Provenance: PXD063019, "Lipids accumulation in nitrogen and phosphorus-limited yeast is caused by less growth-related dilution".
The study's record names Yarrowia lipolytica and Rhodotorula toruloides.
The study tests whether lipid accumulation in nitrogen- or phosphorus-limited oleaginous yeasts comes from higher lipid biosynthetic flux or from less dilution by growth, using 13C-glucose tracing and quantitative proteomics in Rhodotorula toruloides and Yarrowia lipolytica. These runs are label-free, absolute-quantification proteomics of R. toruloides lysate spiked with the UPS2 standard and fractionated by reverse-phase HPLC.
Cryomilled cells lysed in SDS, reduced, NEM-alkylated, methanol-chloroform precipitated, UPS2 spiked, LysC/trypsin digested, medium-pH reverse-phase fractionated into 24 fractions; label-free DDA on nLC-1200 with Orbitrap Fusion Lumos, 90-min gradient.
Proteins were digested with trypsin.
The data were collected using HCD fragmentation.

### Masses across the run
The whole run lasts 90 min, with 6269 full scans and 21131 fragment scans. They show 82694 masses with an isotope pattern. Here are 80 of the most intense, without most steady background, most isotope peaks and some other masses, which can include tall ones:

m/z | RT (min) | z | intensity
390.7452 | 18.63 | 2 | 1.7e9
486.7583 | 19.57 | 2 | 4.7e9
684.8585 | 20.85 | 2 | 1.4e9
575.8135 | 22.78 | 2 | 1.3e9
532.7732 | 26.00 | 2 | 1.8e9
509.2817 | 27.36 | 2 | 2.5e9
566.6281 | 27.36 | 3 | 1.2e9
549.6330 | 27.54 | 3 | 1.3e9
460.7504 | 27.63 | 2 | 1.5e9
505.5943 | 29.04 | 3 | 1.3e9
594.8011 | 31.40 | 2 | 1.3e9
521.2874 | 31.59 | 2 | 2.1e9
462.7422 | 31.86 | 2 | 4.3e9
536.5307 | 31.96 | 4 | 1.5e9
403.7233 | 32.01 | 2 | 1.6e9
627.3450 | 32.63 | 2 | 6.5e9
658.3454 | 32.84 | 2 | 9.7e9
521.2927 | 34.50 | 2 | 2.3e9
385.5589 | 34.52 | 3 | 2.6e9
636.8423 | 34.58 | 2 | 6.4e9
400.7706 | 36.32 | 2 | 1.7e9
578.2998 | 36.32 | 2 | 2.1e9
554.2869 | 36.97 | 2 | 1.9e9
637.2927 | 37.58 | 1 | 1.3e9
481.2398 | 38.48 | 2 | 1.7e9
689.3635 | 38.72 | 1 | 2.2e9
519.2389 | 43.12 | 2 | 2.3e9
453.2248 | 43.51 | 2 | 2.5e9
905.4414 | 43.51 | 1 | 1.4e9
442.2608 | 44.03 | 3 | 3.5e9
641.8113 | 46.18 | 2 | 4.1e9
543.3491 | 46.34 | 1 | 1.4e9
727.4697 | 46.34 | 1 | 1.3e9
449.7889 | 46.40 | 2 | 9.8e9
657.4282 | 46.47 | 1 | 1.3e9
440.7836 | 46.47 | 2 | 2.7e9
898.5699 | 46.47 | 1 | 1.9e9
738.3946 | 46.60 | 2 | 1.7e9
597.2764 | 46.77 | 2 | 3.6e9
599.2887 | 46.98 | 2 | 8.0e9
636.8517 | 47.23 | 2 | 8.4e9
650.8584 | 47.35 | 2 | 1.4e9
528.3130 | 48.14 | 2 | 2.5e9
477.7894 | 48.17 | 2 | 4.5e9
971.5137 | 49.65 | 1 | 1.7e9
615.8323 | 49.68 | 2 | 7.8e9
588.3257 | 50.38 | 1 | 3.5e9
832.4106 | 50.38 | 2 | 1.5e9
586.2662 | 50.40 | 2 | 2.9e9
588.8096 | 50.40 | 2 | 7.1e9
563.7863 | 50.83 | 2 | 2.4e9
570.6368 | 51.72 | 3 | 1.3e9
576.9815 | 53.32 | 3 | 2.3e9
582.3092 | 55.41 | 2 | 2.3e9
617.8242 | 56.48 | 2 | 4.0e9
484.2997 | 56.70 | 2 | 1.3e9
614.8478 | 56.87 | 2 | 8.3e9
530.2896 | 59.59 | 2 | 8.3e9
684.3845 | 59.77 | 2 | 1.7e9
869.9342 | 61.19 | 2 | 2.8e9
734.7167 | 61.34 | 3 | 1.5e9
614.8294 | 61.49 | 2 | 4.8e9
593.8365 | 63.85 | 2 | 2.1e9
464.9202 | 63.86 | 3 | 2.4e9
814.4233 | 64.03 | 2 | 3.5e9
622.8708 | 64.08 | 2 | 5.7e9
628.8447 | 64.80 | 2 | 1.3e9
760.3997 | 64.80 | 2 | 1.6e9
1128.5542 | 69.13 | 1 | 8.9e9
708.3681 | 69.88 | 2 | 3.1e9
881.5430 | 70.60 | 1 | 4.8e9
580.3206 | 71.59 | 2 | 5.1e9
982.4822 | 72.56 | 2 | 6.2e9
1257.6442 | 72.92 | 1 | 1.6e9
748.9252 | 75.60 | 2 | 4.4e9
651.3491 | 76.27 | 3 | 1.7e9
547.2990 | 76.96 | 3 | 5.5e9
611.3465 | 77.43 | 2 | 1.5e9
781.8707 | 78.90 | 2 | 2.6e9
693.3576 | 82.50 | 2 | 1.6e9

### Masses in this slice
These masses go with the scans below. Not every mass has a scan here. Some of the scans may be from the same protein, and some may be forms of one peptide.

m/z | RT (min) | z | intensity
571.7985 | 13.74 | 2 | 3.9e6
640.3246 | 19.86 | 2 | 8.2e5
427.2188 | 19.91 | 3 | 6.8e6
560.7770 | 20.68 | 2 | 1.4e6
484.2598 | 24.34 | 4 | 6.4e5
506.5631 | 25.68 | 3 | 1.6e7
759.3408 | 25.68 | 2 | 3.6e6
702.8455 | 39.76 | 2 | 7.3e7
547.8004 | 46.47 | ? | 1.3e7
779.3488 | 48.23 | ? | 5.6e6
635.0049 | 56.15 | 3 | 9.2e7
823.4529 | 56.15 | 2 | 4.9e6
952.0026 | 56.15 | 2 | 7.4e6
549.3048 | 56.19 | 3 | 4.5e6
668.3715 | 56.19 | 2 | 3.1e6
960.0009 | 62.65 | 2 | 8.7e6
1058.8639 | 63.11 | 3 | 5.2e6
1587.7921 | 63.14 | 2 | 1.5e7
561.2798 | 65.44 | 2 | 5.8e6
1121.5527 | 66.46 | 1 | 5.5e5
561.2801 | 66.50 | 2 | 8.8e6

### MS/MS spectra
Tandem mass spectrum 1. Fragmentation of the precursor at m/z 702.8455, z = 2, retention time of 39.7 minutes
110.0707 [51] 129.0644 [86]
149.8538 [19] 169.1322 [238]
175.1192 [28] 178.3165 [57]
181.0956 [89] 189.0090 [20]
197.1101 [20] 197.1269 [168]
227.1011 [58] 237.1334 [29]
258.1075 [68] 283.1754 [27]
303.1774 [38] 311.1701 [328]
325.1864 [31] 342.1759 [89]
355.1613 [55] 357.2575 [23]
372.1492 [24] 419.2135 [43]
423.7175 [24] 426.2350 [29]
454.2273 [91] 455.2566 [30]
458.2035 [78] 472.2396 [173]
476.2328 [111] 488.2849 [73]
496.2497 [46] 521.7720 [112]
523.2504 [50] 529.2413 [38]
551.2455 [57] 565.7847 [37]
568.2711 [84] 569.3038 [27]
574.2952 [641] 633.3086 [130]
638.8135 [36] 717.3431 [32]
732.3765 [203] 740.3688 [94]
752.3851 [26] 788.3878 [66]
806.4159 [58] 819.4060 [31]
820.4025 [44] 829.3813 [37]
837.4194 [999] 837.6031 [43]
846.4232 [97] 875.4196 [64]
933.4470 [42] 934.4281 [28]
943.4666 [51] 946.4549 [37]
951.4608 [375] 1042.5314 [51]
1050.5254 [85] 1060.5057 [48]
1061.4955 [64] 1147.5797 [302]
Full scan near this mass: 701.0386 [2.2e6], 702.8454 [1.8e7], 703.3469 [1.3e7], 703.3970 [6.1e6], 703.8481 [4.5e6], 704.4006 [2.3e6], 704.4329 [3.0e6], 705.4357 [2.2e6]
Assignments:
* 110.0707 = Imm-H
* 129.0644 = b2
* 169.1322 = internal PV-CO
* 197.1269 = internal PV
* 227.1011 = internal EP
* 237.1334 = internal HV
* 258.1075 = b3
* 311.1701 = internal PVN
* 342.1759 = y3
* 355.1613 = b4
* 419.2135 = y8^2
* 426.2350 = a5
* 454.2273 = b5
* 455.2566 = y4
* 476.2328 = y9^2
* 496.2497 = internal PGNNL
* 551.2455 = b6-NH3
* 565.7847 = y11-NH3^2
* 568.2711 = b6
* 569.3038 = y5
* 574.2952 = y11^2
* 633.3086 = internal PGNNLH
* 638.8135 = y12^2
* 740.3688 = y7
* 819.4060 = y8-H2O
* 837.4194 = y8
* 933.4470 = y9-H2O
* 934.4281 = y9-NH3
* 951.4608 = y9
* 1050.5254 = y10
* 1147.5797 = y11
Best candidate: GAEPVNPGNNLHVS
Chance of being right: 0.99
From: BY PROTMAP: gi|472582411|gb|EMS20097.1| transformer-SR ribonucleoprotein [Rhodosporidium toruloides NP11] gi|647402461|emb|CDR48717.1| RHTO0S19e03136g1_1 [Rhodosporidium toruloides] (FGENESH: predicted gene_13.265, A0A0K3CLN8)

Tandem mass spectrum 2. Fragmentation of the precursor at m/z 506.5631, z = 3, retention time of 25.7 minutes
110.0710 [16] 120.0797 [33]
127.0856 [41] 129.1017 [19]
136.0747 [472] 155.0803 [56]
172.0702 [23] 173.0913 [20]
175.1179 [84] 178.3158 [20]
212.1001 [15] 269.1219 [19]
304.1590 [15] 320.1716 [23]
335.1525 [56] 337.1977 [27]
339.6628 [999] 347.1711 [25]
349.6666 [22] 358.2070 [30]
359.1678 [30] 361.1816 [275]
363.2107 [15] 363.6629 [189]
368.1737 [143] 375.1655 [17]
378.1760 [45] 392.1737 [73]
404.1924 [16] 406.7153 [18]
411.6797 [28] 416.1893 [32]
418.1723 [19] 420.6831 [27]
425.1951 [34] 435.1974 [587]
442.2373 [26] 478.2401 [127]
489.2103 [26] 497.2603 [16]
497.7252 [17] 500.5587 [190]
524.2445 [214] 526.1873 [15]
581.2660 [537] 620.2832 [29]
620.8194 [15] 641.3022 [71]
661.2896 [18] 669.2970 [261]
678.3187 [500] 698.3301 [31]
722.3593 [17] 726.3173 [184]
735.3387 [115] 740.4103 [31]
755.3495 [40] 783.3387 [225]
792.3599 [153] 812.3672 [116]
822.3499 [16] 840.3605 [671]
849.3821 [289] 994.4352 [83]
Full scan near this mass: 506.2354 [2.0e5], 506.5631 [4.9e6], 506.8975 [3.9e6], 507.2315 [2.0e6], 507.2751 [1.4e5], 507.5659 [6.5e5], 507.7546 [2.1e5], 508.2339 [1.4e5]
Assignments:
* 127.0856 = internal GP-CO
* 136.0747 = Imm-Y
* 155.0803 = internal GP
* 172.0702 = internal GGG
* 175.1179 = y1
* 212.1001 = internal GGP
* 269.1219 = internal GGGP
* 304.1590 = y2
* 320.1716 = b2
* 335.1525 = b5^2
* 339.6628 = y6^2
* 359.1678 = y7-H2O^2
* 361.1816 = y3
* 363.6629 = b6^2
* 368.1737 = y7^2
* 375.1655 = internal GPGY
* 392.1737 = b7^2
* 411.6797 = b8-H2O^2
* 416.1893 = y9-H2O^2
* 418.1723 = b3-NH3
* 420.6831 = b8^2
* 425.1951 = y9^2
* 435.1974 = b3
* 489.2103 = b4-NH3
* 497.7252 = b10^2
* 500.5587 = parent-H2O^3
* 524.2445 = y4
* 581.2660 = y5
* 641.3022 = a5
* 661.2896 = y6-NH3
* 669.2970 = b5
* 678.3187 = y6
* 726.3173 = b6
* 735.3387 = y7
* 755.3495 = a7
* 783.3387 = b7
* 792.3599 = y8
* 812.3672 = a8
* 822.3499 = b8-H2O
* 840.3605 = b8
* 849.3821 = y9
* 994.4352 = b10
Best candidate: RYDAYGGGPGYGER
Chance of being right: 0.99
From: BY PROTMAP: gi|472582411|gb|EMS20097.1| transformer-SR ribonucleoprotein [Rhodosporidium toruloides NP11] gi|647402461|emb|CDR48717.1| RHTO0S19e03136g1_1 [Rhodosporidium toruloides] (FGENESH: predicted gene_13.265, A0A0K3CLN8)

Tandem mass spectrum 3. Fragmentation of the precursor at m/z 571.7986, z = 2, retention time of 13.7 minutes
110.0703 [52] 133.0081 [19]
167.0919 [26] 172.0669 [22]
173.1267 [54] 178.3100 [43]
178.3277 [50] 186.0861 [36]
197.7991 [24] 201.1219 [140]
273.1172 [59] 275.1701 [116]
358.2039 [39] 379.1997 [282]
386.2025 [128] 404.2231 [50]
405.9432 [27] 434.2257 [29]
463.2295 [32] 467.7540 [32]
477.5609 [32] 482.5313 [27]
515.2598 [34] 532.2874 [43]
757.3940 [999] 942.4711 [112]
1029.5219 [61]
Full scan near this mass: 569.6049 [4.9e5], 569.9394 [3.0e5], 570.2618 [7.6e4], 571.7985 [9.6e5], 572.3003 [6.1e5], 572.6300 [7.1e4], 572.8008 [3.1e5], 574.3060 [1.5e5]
Assignments:
* 173.1267 = a2
* 186.0861 = internal GQ
* 201.1219 = b2
* 273.1172 = internal SGQ
* 379.1997 = y7^2
* 386.2025 = b4
* 404.2231 = y4
* 434.2257 = y8-H2O^2
* 463.2295 = y9-NH3^2
* 515.2598 = y10^2
* 532.2874 = y5
* 757.3940 = y7
* 942.4711 = y9
* 1029.5219 = y10
Best candidate: LSGQPQQGTAR
Chance of being right: 0.99
From: Proteophosphoglycan ppg4 (AAT19DRAFT_12117, A0A2T0AFB4)

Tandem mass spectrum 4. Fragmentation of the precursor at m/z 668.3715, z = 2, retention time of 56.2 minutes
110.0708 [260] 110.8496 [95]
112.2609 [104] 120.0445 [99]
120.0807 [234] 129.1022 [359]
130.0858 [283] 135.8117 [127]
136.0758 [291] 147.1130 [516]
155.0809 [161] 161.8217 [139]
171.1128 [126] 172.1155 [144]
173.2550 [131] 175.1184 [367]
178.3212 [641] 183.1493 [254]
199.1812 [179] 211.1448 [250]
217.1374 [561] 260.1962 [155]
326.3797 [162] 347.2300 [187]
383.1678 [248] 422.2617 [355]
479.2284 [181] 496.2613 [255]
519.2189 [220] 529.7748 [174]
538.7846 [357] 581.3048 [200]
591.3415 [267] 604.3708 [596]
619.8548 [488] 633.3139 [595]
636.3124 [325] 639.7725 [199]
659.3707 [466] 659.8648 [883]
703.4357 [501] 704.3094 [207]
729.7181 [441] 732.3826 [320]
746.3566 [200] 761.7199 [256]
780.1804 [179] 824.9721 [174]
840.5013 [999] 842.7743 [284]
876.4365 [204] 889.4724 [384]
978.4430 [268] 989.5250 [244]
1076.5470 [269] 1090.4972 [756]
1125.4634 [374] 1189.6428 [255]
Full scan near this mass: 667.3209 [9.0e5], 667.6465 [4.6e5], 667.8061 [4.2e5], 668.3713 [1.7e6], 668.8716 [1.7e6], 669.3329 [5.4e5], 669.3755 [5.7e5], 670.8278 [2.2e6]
Assignments:
* 110.0708 = Imm-H
* 129.1022 = y1-H2O
* 130.0858 = y1-NH3
* 147.1130 = y1
* 155.0809 = b2
* 171.1128 = internal GL
* 260.1962 = y2
* 347.2300 = y3
* 383.1678 = b4
* 479.2284 = b5-NH3
* 496.2613 = b5
* 529.7748 = b11-H2O^2
* 538.7846 = b11^2
* 591.3415 = y11^2
* 604.3708 = y6
* 619.8548 = y12^2
* 633.3139 = b6
* 659.3707 = parent-H2O^2
* 659.8648 = parent-NH3^2
* 703.4357 = y7
* 732.3826 = b7
* 840.5013 = y8
* 876.4365 = b9
* 989.5250 = b10
* 1076.5470 = b11
* 1189.6428 = b12
Best candidate: PGNNLHVSGLSLK
Chance of being right: 0.99
From: BY PROTMAP: gi|472582411|gb|EMS20097.1| transformer-SR ribonucleoprotein [Rhodosporidium toruloides NP11] gi|647402461|emb|CDR48717.1| RHTO0S19e03136g1_1 [Rhodosporidium toruloides] (FGENESH: predicted gene_13.265, A0A0K3CLN8)

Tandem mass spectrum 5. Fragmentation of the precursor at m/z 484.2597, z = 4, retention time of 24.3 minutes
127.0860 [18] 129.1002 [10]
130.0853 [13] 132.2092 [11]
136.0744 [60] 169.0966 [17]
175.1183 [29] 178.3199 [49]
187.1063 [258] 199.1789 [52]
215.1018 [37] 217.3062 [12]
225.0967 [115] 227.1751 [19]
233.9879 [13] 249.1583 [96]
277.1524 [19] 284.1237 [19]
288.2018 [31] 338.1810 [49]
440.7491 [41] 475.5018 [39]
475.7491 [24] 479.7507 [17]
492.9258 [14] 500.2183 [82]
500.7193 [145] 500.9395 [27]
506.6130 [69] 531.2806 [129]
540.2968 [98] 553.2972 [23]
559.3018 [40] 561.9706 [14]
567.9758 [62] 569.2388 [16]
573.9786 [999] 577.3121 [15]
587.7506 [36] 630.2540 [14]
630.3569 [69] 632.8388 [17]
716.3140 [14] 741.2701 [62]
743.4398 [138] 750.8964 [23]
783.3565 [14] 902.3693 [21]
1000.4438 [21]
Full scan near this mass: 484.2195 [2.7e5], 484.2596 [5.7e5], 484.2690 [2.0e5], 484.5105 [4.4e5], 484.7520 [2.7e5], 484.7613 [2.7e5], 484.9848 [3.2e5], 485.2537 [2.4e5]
Assignments: no assignments
Best candidate: unassigned

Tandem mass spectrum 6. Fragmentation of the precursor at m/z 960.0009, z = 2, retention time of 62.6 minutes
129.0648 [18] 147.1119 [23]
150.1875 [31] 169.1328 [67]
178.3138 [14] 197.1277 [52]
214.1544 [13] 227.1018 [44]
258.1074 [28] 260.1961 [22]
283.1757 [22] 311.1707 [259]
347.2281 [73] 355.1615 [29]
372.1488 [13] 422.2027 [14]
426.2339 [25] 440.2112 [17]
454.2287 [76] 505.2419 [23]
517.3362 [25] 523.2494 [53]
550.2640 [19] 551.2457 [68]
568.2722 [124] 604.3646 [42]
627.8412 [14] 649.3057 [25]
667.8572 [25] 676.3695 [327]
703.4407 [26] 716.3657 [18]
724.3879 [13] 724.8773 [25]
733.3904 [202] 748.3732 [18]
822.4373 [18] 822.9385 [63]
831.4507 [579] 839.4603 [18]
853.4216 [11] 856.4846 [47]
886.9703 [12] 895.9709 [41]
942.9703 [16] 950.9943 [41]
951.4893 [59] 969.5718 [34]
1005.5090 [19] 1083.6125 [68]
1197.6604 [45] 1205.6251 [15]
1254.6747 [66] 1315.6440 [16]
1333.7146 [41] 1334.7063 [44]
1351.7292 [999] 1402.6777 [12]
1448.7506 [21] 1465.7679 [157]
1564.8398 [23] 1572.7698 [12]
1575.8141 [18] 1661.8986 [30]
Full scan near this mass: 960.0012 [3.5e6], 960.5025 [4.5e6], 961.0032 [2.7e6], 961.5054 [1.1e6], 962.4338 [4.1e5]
Relative to scan 1, the neutral mass is about 514.31 Da heavier. Recurring here: scan 1's b2, b3, b4, b5 and b6. Moved by the same mass: scan 1's y3 to 856.4846 (y8 here), y4 to 969.5718 (y9 here), y5 to 1083.6125 (y10 here), y7 to 1254.6747 (y12 here), y8 to 1351.7292 (y13 here).
Assignments:
* 129.0648 = b2
* 147.1119 = y1
* 169.1328 = internal PV-CO
* 197.1277 = internal PV
* 227.1018 = internal EP
* 258.1074 = b3
* 260.1961 = y2
* 311.1707 = internal PVN
* 347.2281 = y3
* 355.1615 = b4
* 426.2339 = a5
* 440.2112 = internal EPVN
* 454.2287 = b5
* 517.3362 = y5
* 550.2640 = b6-H2O
* 551.2457 = b6-NH3
* 568.2722 = b6
* 604.3646 = y6
* 627.8412 = y12^2
* 649.3057 = internal PGNNLH(+15.99)
* 667.8572 = y13-NH3^2
* 676.3695 = y13^2
* 703.4407 = y7
* 724.3879 = y14-H2O^2
* 724.8773 = y14-NH3^2
* 733.3904 = y14^2
* 822.4373 = y16-H2O^2
* 822.9385 = y16-NH3^2
* 831.4507 = y16^2
* 839.4603 = y8-NH3
* 856.4846 = y8
* 886.9703 = y17-H2O^2
* 895.9709 = y17^2
* 950.9943 = parent-H2O^2
* 951.4893 = parent-NH3^2
* 969.5718 = y9
* 1083.6125 = y10
* 1197.6604 = y11
* 1254.6747 = y12
* 1315.6440 = b13
* 1333.7146 = y13-H2O
* 1334.7063 = y13-NH3
* 1351.7292 = y13
* 1402.6777 = b14
* 1448.7506 = y14-NH3
* 1465.7679 = y14
* 1564.8398 = y15
* 1572.7698 = b16
* 1661.8986 = y16
Best candidate: GAEPVNPGNNLH(+15.99)VSGLSLK
Chance of being right: 0.90
From: BY PROTMAP: gi|472582411|gb|EMS20097.1| transformer-SR ribonucleoprotein [Rhodosporidium toruloides NP11] gi|647402461|emb|CDR48717.1| RHTO0S19e03136g1_1 [Rhodosporidium toruloides] (FGENESH: predicted gene_13.265, A0A0K3CLN8)

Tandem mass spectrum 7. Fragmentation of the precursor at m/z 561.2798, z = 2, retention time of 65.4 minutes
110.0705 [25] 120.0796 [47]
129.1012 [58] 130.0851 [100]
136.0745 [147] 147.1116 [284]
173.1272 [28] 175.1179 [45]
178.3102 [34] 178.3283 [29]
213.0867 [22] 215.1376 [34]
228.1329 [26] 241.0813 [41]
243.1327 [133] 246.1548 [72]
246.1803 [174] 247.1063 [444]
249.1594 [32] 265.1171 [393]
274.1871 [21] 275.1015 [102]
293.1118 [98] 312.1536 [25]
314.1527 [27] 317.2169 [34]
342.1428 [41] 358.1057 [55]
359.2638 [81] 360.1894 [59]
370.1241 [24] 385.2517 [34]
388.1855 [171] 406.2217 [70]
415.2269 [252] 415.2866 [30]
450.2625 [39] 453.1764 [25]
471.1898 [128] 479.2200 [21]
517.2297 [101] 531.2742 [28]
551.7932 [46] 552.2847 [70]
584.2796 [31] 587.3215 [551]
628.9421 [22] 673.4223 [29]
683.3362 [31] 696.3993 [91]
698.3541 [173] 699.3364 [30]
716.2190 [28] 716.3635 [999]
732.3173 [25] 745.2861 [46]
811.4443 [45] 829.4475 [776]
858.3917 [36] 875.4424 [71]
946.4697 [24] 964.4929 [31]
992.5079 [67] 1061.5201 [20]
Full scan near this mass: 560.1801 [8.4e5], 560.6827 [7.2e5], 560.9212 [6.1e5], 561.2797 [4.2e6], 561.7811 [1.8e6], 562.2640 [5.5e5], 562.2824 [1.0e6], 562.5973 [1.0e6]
Assignments:
* 129.1012 = y1-H2O
* 130.0851 = y1-NH3
* 136.0745 = Imm-Y
* 147.1116 = y1
* 215.1376 = internal LE-CO
* 243.1327 = internal LE
* 246.1803 = y2
* 265.1171 = a2
* 275.1015 = b2-H2O
* 293.1118 = b2
* 358.1057 = internal EC(+125.05)
* 359.2638 = y3
* 388.1855 = b3-H2O
* 406.2217 = y6-H2O^2
* 415.2269 = y6^2
* 453.1764 = internal LEC(+125.05)-H2O
* 471.1898 = internal LEC(+125.05)
* 517.2297 = b4-H2O
* 587.3215 = y4
* 698.3541 = y5-H2O
* 699.3364 = y5-NH3
* 716.3635 = y5
* 745.2861 = b5-H2O
* 829.4475 = y6
* 992.5079 = y7
Best candidate: EYLEC(+125.05)LVK
Chance of being right: 0.99
From: CN hydrolase domain-containing protein (FGENESH: predicted gene_6.313, A0A0K3CG80)

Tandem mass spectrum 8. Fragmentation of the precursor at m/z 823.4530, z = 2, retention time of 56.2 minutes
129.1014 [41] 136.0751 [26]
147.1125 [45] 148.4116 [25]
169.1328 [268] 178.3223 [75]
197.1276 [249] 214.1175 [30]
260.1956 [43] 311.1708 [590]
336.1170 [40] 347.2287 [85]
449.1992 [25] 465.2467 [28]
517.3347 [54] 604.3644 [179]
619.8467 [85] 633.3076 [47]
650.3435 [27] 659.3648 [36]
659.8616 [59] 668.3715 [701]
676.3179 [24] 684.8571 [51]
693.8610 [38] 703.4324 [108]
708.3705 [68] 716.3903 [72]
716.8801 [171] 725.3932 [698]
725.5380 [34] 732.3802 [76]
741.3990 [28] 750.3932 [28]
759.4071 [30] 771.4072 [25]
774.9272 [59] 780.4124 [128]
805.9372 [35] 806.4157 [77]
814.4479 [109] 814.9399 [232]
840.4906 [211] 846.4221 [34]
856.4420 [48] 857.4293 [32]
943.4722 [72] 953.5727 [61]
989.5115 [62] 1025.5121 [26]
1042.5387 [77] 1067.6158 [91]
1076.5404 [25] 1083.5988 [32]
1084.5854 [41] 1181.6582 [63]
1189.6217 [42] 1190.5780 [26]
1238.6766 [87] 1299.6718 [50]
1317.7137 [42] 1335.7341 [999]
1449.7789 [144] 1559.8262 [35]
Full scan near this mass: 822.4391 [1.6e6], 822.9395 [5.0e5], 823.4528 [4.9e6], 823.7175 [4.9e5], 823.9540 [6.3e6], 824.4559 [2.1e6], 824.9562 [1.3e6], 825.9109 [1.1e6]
Relative to scan 4, the neutral mass is about 310.16 Da heavier. The peaks in common include that scan's y1, y2, y3, y6, y7, y8 and y12^2. Moved by the same mass: scan 4's b2 to 465.2467 (b5 here), b5 to 806.4157 (b8 here), b6 to 943.4722 (b9 here), b7 to 1042.5387 (b10 here), b10 to 1299.6718 (b13 here).
Assignments:
* 129.1014 = y1-H2O
* 147.1125 = y1
* 169.1328 = a2
* 197.1276 = b2
* 214.1175 = internal VN
* 260.1956 = y2
* 311.1708 = b3
* 347.2287 = y3
* 465.2467 = b5
* 517.3347 = y5
* 604.3644 = y6
* 619.8467 = y12^2
* 633.3076 = internal PGNNLH
* 650.3435 = b13^2
* 659.3648 = y13-H2O^2
* 659.8616 = y13-NH3^2
* 668.3715 = y13^2
* 684.8571 = b14-H2O^2
* 693.8610 = b14^2
* 703.4324 = y7
* 716.3903 = y14-H2O^2
* 716.8801 = y14-NH3^2
* 725.3932 = y14^2
* 741.3990 = b15-H2O^2
* 750.3932 = b15^2
* 774.9272 = y15^2
* 806.4157 = b8
* 814.4479 = parent-H2O^2
* 814.9399 = parent-NH3^2
* 840.4906 = y8
* 943.4722 = b9
* 953.5727 = y9
* 1025.5121 = b10-NH3
* 1042.5387 = b10
* 1067.6158 = y10
* 1181.6582 = y11
* 1238.6766 = y12
* 1299.6718 = b13
* 1317.7137 = y13-H2O
* 1335.7341 = y13
* 1449.7789 = y14
Best candidate: PVNPGNNLHVSGLSLK
Chance of being right: 0.99
From: BY PROTMAP: gi|472582411|gb|EMS20097.1| transformer-SR ribonucleoprotein [Rhodosporidium toruloides NP11] gi|647402461|emb|CDR48717.1| RHTO0S19e03136g1_1 [Rhodosporidium toruloides] (FGENESH: predicted gene_13.265, A0A0K3CLN8)

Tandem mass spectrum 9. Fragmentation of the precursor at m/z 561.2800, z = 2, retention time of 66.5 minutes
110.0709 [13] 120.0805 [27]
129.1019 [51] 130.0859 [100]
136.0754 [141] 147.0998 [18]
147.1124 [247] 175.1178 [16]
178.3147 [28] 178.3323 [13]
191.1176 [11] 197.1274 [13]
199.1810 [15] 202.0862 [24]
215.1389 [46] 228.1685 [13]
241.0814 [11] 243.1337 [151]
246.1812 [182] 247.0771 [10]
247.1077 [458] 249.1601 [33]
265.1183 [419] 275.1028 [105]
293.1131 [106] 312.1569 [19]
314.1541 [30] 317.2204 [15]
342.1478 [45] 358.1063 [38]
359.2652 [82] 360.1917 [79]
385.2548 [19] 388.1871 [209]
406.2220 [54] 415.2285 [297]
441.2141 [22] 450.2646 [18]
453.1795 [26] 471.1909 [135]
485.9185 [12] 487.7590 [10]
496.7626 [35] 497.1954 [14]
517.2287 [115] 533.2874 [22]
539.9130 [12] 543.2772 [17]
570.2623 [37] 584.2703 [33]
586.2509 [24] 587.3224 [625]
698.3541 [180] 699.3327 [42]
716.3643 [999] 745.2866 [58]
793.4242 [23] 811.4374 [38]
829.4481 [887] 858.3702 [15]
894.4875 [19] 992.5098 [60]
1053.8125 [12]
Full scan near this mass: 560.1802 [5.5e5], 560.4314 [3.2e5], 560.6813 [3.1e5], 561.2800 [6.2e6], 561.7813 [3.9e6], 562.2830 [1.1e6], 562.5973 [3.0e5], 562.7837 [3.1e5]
Same precursor as scan 7. Shared peaks include that scan's y1, y2, y3, y4, y5, y6, y6^2 and y7.
Assignments:
* 129.1019 = y1-H2O
* 130.0859 = y1-NH3
* 136.0754 = Imm-Y
* 147.1124 = y1
* 215.1389 = internal LE-CO
* 228.1685 = y2-H2O
* 243.1337 = internal LE
* 246.1812 = y2
* 265.1183 = a2
* 275.1028 = b2-H2O
* 293.1131 = b2
* 314.1541 = internal C(+125.05)L-CO
* 342.1478 = internal C(+125.05)L
* 358.1063 = internal EC(+125.05)
* 359.2652 = y3
* 388.1871 = b3-H2O
* 406.2220 = y6-H2O^2
* 415.2285 = y6^2
* 441.2141 = internal C(+125.05)LV
* 453.1795 = internal LEC(+125.05)-H2O
* 471.1909 = internal LEC(+125.05)
* 487.7590 = y7-H2O^2
* 496.7626 = y7^2
* 517.2287 = b4-H2O
* 570.2623 = internal EC(+125.05)LV
* 584.2703 = internal LEC(+125.05)L
* 587.3224 = y4
* 698.3541 = y5-H2O
* 699.3327 = y5-NH3
* 716.3643 = y5
* 745.2866 = b5-H2O
* 811.4374 = y6-H2O
* 829.4481 = y6
* 858.3702 = b6-H2O
* 992.5098 = y7
Best candidate: EYLEC(+125.05)LVK
Chance of being right: 0.99
From: CN hydrolase domain-containing protein (FGENESH: predicted gene_6.313, A0A0K3CG80)

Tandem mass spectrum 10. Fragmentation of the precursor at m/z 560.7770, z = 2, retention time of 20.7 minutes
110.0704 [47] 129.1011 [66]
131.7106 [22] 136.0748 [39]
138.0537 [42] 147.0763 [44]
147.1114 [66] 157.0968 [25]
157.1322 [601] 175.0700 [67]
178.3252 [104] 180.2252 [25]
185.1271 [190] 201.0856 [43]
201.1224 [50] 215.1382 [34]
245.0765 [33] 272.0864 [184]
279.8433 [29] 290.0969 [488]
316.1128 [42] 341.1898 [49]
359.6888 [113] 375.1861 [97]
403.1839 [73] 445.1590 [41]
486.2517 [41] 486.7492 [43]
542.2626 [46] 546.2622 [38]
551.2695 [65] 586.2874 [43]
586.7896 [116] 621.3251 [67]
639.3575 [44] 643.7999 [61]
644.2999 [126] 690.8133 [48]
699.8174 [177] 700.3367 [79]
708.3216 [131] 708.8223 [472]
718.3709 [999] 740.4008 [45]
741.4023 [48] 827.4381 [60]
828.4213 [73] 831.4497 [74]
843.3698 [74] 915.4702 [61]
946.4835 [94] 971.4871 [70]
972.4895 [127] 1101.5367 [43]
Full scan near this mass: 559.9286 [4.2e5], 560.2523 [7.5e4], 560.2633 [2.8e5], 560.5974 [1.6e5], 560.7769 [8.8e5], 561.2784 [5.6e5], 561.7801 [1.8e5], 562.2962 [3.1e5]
Assignments:
* 129.1011 = y1-H2O
* 147.0763 = a2
* 147.1114 = y1
* 175.0700 = b2
* 272.0864 = b3-H2O
* 290.0969 = b3
* 359.6888 = y7^2
* 375.1861 = a4
* 403.1839 = b4
* 621.3251 = y6
* 718.3709 = y7
* 831.4497 = y8
* 946.4835 = y9
Best candidate: SSDLPTSASQK
Chance of being right: 0.99
From: CN hydrolase domain-containing protein (FGENESH: predicted gene_6.313, A0A0K3CG80)

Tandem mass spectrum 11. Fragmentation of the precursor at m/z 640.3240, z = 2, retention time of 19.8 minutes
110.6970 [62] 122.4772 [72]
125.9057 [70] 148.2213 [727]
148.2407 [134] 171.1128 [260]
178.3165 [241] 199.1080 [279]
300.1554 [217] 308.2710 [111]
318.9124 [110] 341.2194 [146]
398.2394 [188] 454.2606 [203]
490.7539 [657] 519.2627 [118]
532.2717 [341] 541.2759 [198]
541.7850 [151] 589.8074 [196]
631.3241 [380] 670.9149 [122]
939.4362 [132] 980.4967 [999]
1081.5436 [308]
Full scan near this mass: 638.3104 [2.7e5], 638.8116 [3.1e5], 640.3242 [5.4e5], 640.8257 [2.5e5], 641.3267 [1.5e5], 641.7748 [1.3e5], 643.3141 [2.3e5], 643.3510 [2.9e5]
Assignments:
* 171.1128 = a2
* 199.1080 = b2
* 300.1554 = b3
* 341.2194 = y3
* 398.2394 = y4
* 490.7539 = y9^2
* 532.2717 = y10-H2O^2
* 541.2759 = y10^2
* 589.8074 = y11^2
* 631.3241 = parent-H2O^2
* 939.4362 = b9
* 980.4967 = y9
* 1081.5436 = y10
Best candidate: TPTPGQYHGPPK
Chance of being right: 0.90
From: BY PROTMAP: gi|472582411|gb|EMS20097.1| transformer-SR ribonucleoprotein [Rhodosporidium toruloides NP11] gi|647402461|emb|CDR48717.1| RHTO0S19e03136g1_1 [Rhodosporidium toruloides] (FGENESH: predicted gene_13.265, A0A0K3CLN8)

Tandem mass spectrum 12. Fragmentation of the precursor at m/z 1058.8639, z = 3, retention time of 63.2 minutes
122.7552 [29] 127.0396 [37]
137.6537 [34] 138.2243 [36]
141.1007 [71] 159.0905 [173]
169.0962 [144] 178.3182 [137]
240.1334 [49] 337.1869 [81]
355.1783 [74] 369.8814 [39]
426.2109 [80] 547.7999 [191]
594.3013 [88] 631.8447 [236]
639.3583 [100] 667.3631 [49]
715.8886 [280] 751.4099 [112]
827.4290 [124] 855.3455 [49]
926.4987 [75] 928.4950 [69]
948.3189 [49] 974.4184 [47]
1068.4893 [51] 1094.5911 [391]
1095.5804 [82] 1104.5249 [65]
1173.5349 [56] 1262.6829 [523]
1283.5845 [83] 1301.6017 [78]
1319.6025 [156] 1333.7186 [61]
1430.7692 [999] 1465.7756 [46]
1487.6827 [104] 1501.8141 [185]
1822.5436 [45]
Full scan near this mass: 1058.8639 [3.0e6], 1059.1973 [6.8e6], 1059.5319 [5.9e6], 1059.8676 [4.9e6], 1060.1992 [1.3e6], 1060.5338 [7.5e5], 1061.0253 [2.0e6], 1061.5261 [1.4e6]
Assignments:
* 141.1007 = internal PA-CO
* 159.0905 = Imm-W
* 169.0962 = internal PA
* 240.1334 = internal APA
* 337.1869 = internal APAP
* 355.1783 = internal PAW
* 426.2109 = internal PAWA
* 547.7999 = y11^2
* 594.3013 = internal PAWAPA
* 631.8447 = y13^2
* 639.3583 = y6
* 667.3631 = y14^2
* 715.8886 = y15^2
* 751.4099 = y16^2
* 827.4290 = y8
* 926.4987 = y9
* 928.4950 = y19^2
* 1094.5911 = y11
* 1104.5249 = b12
* 1173.5349 = b13-H2O
* 1262.6829 = y13
* 1301.6017 = b14-H2O
* 1319.6025 = b14
* 1333.7186 = y14
* 1430.7692 = y15
* 1487.6827 = b16
* 1501.8141 = y16
Best candidate: QGEATSGSTATLSQPAWAPAPAPAVSTPQPAAR
Chance of being right: 0.90
From: Proteophosphoglycan ppg4 (AAT19DRAFT_12117, A0A2T0AFB4)

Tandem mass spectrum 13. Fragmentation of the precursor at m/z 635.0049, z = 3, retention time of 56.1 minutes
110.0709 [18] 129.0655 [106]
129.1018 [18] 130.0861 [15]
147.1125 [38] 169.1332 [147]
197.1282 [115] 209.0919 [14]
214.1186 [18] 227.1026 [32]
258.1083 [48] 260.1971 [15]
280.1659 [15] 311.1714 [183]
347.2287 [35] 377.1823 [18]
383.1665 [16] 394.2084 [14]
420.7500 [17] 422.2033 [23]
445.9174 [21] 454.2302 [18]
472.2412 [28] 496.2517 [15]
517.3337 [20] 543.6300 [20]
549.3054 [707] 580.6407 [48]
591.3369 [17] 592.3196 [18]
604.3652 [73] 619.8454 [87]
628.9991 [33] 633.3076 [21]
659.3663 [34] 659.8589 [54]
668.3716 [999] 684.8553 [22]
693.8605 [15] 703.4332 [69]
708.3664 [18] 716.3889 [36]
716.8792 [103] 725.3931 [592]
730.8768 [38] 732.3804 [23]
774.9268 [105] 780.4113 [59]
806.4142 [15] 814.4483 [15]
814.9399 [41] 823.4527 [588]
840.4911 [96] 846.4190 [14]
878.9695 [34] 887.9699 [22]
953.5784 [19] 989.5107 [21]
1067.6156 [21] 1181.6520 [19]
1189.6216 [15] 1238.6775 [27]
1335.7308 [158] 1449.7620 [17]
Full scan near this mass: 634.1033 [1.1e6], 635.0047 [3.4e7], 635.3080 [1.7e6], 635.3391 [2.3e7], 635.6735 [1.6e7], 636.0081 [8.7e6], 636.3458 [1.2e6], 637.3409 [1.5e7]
Compared with scan 6, this peptide measures about 15.99 Da lighter. Recurring here: scan 6's b3, b5, y1, y2, y3, y5, y6 and y7. Moved by the same mass: scan 6's y8 to 840.4911, y9 to 953.5784, y10 to 1067.6156, y11 to 1181.6520, y12 to 1238.6775.
Assignments:
* 110.0709 = Imm-H
* 129.0655 = b2
* 129.1018 = y1-H2O
* 130.0861 = y1-NH3
* 147.1125 = y1
* 169.1332 = internal PV-CO
* 197.1282 = internal PV
* 209.0919 = internal EP-H2O
* 214.1186 = internal VN
* 227.1026 = internal EP
* 258.1083 = b3
* 260.1971 = y2
* 311.1714 = internal PVN
* 347.2287 = y3
* 383.1665 = internal NPGN
* 420.7500 = y8^2
* 454.2302 = b5
* 496.2517 = internal PGNNL
* 517.3337 = y5
* 549.3054 = y16^3
* 591.3369 = y11^2
* 592.3196 = y17^3
* 604.3652 = y6
* 619.8454 = y12^2
* 628.9991 = parent-H2O^3
* 633.3076 = internal PGNNLH
* 659.3663 = y13-H2O^2
* 659.8589 = y13-NH3^2
* 668.3716 = y13^2
* 703.4332 = y7
* 716.3889 = y14-H2O^2
* 716.8792 = y14-NH3^2
* 725.3931 = y14^2
* 774.9268 = y15^2
* 814.4483 = y16-H2O^2
* 814.9399 = y16-NH3^2
* 823.4527 = y16^2
* 840.4911 = y8
* 887.9699 = y17^2
* 953.5784 = y9
* 1067.6156 = y10
* 1181.6520 = y11
* 1238.6775 = y12
* 1335.7308 = y13
Best candidate: GAEPVNPGNNLHVSGLSLK
Chance of being right: 0.99
From: BY PROTMAP: gi|472582411|gb|EMS20097.1| transformer-SR ribonucleoprotein [Rhodosporidium toruloides NP11] gi|647402461|emb|CDR48717.1| RHTO0S19e03136g1_1 [Rhodosporidium toruloides] (FGENESH: predicted gene_13.265, A0A0K3CLN8)

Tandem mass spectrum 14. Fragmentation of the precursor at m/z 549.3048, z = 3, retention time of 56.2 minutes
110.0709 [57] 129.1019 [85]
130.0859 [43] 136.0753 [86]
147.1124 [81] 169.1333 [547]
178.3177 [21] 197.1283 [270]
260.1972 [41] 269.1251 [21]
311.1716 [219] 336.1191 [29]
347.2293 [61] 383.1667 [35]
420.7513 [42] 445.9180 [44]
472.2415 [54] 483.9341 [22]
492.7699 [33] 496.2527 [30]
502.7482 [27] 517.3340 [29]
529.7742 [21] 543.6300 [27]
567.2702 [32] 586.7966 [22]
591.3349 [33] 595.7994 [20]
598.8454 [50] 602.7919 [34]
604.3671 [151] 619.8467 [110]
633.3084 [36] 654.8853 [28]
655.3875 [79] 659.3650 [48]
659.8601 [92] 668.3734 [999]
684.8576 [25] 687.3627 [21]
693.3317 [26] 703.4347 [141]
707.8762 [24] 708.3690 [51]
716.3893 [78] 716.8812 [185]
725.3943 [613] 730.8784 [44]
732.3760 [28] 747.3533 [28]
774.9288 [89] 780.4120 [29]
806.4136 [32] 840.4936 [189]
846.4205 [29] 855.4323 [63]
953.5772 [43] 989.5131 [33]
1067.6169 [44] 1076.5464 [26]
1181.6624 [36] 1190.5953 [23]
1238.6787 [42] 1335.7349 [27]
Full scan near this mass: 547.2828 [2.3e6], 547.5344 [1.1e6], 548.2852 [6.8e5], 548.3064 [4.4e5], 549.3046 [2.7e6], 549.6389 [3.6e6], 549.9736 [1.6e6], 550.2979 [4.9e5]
Same neutral mass as scan 8, at another charge and at about the same time. The peaks in common include scan 8's y10, y11, y12, y12^2, y13, y13^2, y14^2 and y15^2.
Assignments:
* 110.0709 = Imm-H
* 129.1019 = y1-H2O
* 130.0859 = y1-NH3
* 147.1124 = y1
* 169.1333 = a2
* 197.1283 = b2
* 260.1972 = y2
* 269.1251 = internal NPG
* 311.1716 = b3
* 347.2293 = y3
* 383.1667 = internal NPGN
* 420.7513 = y8^2
* 445.9180 = y13^3
* 472.2415 = b9^2
* 483.9341 = y14^3
* 496.2527 = internal PGNNL
* 517.3340 = y5
* 543.6300 = parent-NH3^3
* 591.3349 = y11^2
* 604.3671 = y6
* 619.8467 = y12^2
* 633.3084 = internal PGNNLH
* 659.3650 = y13-H2O^2
* 659.8601 = y13-NH3^2
* 668.3734 = y13^2
* 684.8576 = b14-H2O^2
* 693.3317 = b7
* 703.4347 = y7
* 716.3893 = y14-H2O^2
* 716.8812 = y14-NH3^2
* 725.3943 = y14^2
* 774.9288 = y15^2
* 806.4136 = b8
* 840.4936 = y8
* 953.5772 = y9
* 1067.6169 = y10
* 1181.6624 = y11
* 1238.6787 = y12
* 1335.7349 = y13
Best candidate: PVNPGNNLHVSGLSLK
Chance of being right: 0.99
From: BY PROTMAP: gi|472582411|gb|EMS20097.1| transformer-SR ribonucleoprotein [Rhodosporidium toruloides NP11] gi|647402461|emb|CDR48717.1| RHTO0S19e03136g1_1 [Rhodosporidium toruloides] (FGENESH: predicted gene_13.265, A0A0K3CLN8)

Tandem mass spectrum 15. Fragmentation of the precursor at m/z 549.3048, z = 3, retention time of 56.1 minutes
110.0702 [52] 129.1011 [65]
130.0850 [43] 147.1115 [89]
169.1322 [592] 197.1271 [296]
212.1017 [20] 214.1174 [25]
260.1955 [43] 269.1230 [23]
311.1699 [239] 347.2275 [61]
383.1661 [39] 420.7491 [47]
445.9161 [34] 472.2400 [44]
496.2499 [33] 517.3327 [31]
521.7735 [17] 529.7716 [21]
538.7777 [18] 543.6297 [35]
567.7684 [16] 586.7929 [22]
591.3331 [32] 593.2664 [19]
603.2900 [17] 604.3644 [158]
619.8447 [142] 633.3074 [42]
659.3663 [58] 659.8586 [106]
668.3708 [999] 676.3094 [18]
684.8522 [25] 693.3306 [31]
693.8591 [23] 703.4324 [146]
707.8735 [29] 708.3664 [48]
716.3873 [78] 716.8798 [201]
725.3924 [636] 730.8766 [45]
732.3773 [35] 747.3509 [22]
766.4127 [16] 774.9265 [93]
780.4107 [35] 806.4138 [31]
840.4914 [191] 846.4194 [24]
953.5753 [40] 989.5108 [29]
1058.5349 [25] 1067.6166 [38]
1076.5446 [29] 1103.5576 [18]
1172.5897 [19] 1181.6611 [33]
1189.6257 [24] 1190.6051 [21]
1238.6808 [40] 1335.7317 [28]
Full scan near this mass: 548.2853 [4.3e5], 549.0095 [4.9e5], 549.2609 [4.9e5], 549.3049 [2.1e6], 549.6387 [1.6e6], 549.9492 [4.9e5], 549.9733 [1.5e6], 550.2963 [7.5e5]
The same precursor as scan 14 and at about the same time. Recurring here: scan 14's y11^2, y12, y12^2, y13, y13^2, y13^3, y14^2 and y15^2.
Assignments:
* 110.0702 = Imm-H
* 129.1011 = y1-H2O
* 130.0850 = y1-NH3
* 147.1115 = y1
* 169.1322 = a2
* 197.1271 = b2
* 212.1017 = internal NP
* 214.1174 = internal VN
* 260.1955 = y2
* 269.1230 = internal NPG
* 311.1699 = b3
* 347.2275 = y3
* 383.1661 = internal NPGN
* 420.7491 = y8^2
* 445.9161 = y13^3
* 472.2400 = b9^2
* 496.2499 = internal PGNNL
* 517.3327 = y5
* 521.7735 = b10^2
* 543.6297 = parent-NH3^3
* 591.3331 = y11^2
* 604.3644 = y6
* 619.8447 = y12^2
* 633.3074 = internal PGNNLH
* 659.3663 = y13-H2O^2
* 659.8586 = y13-NH3^2
* 668.3708 = y13^2
* 676.3094 = b7-NH3
* 684.8522 = b14-H2O^2
* 693.3306 = b7
* 693.8591 = b14^2
* 703.4324 = y7
* 716.3873 = y14-H2O^2
* 716.8798 = y14-NH3^2
* 725.3924 = y14^2
* 766.4127 = y15-NH3^2
* 774.9265 = y15^2
* 806.4138 = b8
* 840.4914 = y8
* 953.5753 = y9
* 1067.6166 = y10
* 1181.6611 = y11
* 1238.6808 = y12
* 1335.7317 = y13
Best candidate: PVNPGNNLHVSGLSLK
Chance of being right: 0.99
From: BY PROTMAP: gi|472582411|gb|EMS20097.1| transformer-SR ribonucleoprotein [Rhodosporidium toruloides NP11] gi|647402461|emb|CDR48717.1| RHTO0S19e03136g1_1 [Rhodosporidium toruloides] (FGENESH: predicted gene_13.265, A0A0K3CLN8)

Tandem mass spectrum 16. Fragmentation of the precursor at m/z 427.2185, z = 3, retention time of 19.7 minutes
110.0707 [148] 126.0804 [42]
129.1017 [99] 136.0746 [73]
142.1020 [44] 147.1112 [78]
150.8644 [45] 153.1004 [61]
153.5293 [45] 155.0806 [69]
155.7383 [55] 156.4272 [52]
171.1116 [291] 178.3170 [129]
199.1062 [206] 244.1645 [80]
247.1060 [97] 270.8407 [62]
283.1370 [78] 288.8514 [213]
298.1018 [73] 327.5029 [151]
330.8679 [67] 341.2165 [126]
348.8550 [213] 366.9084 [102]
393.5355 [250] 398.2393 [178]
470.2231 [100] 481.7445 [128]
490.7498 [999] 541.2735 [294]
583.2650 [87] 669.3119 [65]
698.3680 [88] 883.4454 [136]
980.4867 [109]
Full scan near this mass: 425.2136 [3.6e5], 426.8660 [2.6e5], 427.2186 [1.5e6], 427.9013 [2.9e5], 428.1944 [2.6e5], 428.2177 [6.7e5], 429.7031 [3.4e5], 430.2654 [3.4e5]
Same neutral mass as scan 11, at another charge and at about the same time. Recurring here: that scan's b2, y3, y4, y9, y9^2 and y10^2.
Assignments:
* 110.0707 = Imm-H
* 129.1017 = y1-H2O
* 136.0746 = Imm-Y
* 147.1112 = y1
* 155.0806 = internal PG
* 171.1116 = y3^2
* 199.1062 = b2
* 244.1645 = y2
* 283.1370 = internal PGQ
* 327.5029 = y9^3
* 341.2165 = y3
* 393.5355 = y11^3
* 398.2393 = y4
* 470.2231 = b9^2
* 490.7498 = y9^2
* 541.2735 = y10^2
* 698.3680 = y6
* 883.4454 = y8
* 980.4867 = y9
Best candidate: TPTPGQYHGPPK
Chance of being right: 0.99
From: BY PROTMAP: gi|472582411|gb|EMS20097.1| transformer-SR ribonucleoprotein [Rhodosporidium toruloides NP11] gi|647402461|emb|CDR48717.1| RHTO0S19e03136g1_1 [Rhodosporidium toruloides] (FGENESH: predicted gene_13.265, A0A0K3CLN8)

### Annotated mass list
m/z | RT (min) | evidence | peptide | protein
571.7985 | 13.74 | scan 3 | LSGQPQQGTAR | Proteophosphoglycan ppg4 (A0A2T0AFB4)
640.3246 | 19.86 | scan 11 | TPTPGQYHGPPK | BY PROTMAP: gi|472582411|gb|EMS20097.1| transformer-SR ribonucleoprotein [Rhodosporidium toruloides NP11] gi|647402461|emb|CDR48717.1| RHTO0S19e03136g1_1 [Rhodosporidium toruloides] (A0A0K3CLN8)
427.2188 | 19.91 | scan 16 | TPTPGQYHGPPK | BY PROTMAP: gi|472582411|gb|EMS20097.1| transformer-SR ribonucleoprotein [Rhodosporidium toruloides NP11] gi|647402461|emb|CDR48717.1| RHTO0S19e03136g1_1 [Rhodosporidium toruloides] (A0A0K3CLN8)
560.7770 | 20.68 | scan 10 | SSDLPTSASQK | CN hydrolase domain-containing protein (A0A0K3CG80)
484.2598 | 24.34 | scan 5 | unknown | -
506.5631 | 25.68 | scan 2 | RYDAYGGGPGYGER | BY PROTMAP: gi|472582411|gb|EMS20097.1| transformer-SR ribonucleoprotein [Rhodosporidium toruloides NP11] gi|647402461|emb|CDR48717.1| RHTO0S19e03136g1_1 [Rhodosporidium toruloides] (A0A0K3CLN8)
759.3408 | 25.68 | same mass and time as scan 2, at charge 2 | RYDAYGGGPGYGER | BY PROTMAP: gi|472582411|gb|EMS20097.1| transformer-SR ribonucleoprotein [Rhodosporidium toruloides NP11] gi|647402461|emb|CDR48717.1| RHTO0S19e03136g1_1 [Rhodosporidium toruloides] (A0A0K3CLN8)
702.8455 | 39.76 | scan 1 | GAEPVNPGNNLHVS | BY PROTMAP: gi|472582411|gb|EMS20097.1| transformer-SR ribonucleoprotein [Rhodosporidium toruloides NP11] gi|647402461|emb|CDR48717.1| RHTO0S19e03136g1_1 [Rhodosporidium toruloides] (A0A0K3CLN8)
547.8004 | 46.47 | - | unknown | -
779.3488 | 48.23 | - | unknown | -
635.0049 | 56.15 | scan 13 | GAEPVNPGNNLHVSGLSLK | BY PROTMAP: gi|472582411|gb|EMS20097.1| transformer-SR ribonucleoprotein [Rhodosporidium toruloides NP11] gi|647402461|emb|CDR48717.1| RHTO0S19e03136g1_1 [Rhodosporidium toruloides] (A0A0K3CLN8)
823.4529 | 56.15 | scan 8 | PVNPGNNLHVSGLSLK | BY PROTMAP: gi|472582411|gb|EMS20097.1| transformer-SR ribonucleoprotein [Rhodosporidium toruloides NP11] gi|647402461|emb|CDR48717.1| RHTO0S19e03136g1_1 [Rhodosporidium toruloides] (A0A0K3CLN8)
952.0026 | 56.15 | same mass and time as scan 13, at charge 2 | GAEPVNPGNNLHVSGLSLK | BY PROTMAP: gi|472582411|gb|EMS20097.1| transformer-SR ribonucleoprotein [Rhodosporidium toruloides NP11] gi|647402461|emb|CDR48717.1| RHTO0S19e03136g1_1 [Rhodosporidium toruloides] (A0A0K3CLN8)
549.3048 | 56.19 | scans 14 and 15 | PVNPGNNLHVSGLSLK | BY PROTMAP: gi|472582411|gb|EMS20097.1| transformer-SR ribonucleoprotein [Rhodosporidium toruloides NP11] gi|647402461|emb|CDR48717.1| RHTO0S19e03136g1_1 [Rhodosporidium toruloides] (A0A0K3CLN8)
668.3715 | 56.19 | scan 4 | PGNNLHVSGLSLK | BY PROTMAP: gi|472582411|gb|EMS20097.1| transformer-SR ribonucleoprotein [Rhodosporidium toruloides NP11] gi|647402461|emb|CDR48717.1| RHTO0S19e03136g1_1 [Rhodosporidium toruloides] (A0A0K3CLN8)
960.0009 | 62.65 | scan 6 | GAEPVNPGNNLH(+15.99)VSGLSLK | BY PROTMAP: gi|472582411|gb|EMS20097.1| transformer-SR ribonucleoprotein [Rhodosporidium toruloides NP11] gi|647402461|emb|CDR48717.1| RHTO0S19e03136g1_1 [Rhodosporidium toruloides] (A0A0K3CLN8)
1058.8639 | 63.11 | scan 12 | QGEATSGSTATLSQPAWAPAPAPAVSTPQPAAR | Proteophosphoglycan ppg4 (A0A2T0AFB4)
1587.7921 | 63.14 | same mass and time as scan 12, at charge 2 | QGEATSGSTATLSQPAWAPAPAPAVSTPQPAAR | Proteophosphoglycan ppg4 (A0A2T0AFB4)
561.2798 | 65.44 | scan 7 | EYLEC(+125.05)LVK | CN hydrolase domain-containing protein (A0A0K3CG80)
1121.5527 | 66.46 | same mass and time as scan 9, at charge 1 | EYLEC(+125.05)LVK | CN hydrolase domain-containing protein (A0A0K3CG80)
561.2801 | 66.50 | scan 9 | EYLEC(+125.05)LVK | CN hydrolase domain-containing protein (A0A0K3CG80)

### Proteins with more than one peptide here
- Scans 1, 2, 4, 6, 8, 11, 13, 14, 15 and 16: 6 peptides of BY PROTMAP: gi|472582411|gb|EMS20097.1| transformer-SR ribonucleoprotein [Rhodosporidium toruloides NP11] gi|647402461|emb|CDR48717.1| RHTO0S19e03136g1_1 [Rhodosporidium toruloides] (FGENESH: predicted gene_13.265, A0A0K3CLN8). These scans cover residues 53-71 and 144-169 of its 265 residues.
- Scans 3 and 12: 2 peptides of Proteophosphoglycan ppg4 (AAT19DRAFT_12117, A0A2T0AFB4). These scans cover residues 351-383 and 716-726 of its 1439 residues.
- Scans 7, 9 and 10: 2 peptides of CN hydrolase domain-containing protein (FGENESH: predicted gene_6.313, A0A0K3CG80). These scans cover residues 16-26 and 256-263 of its 380 residues.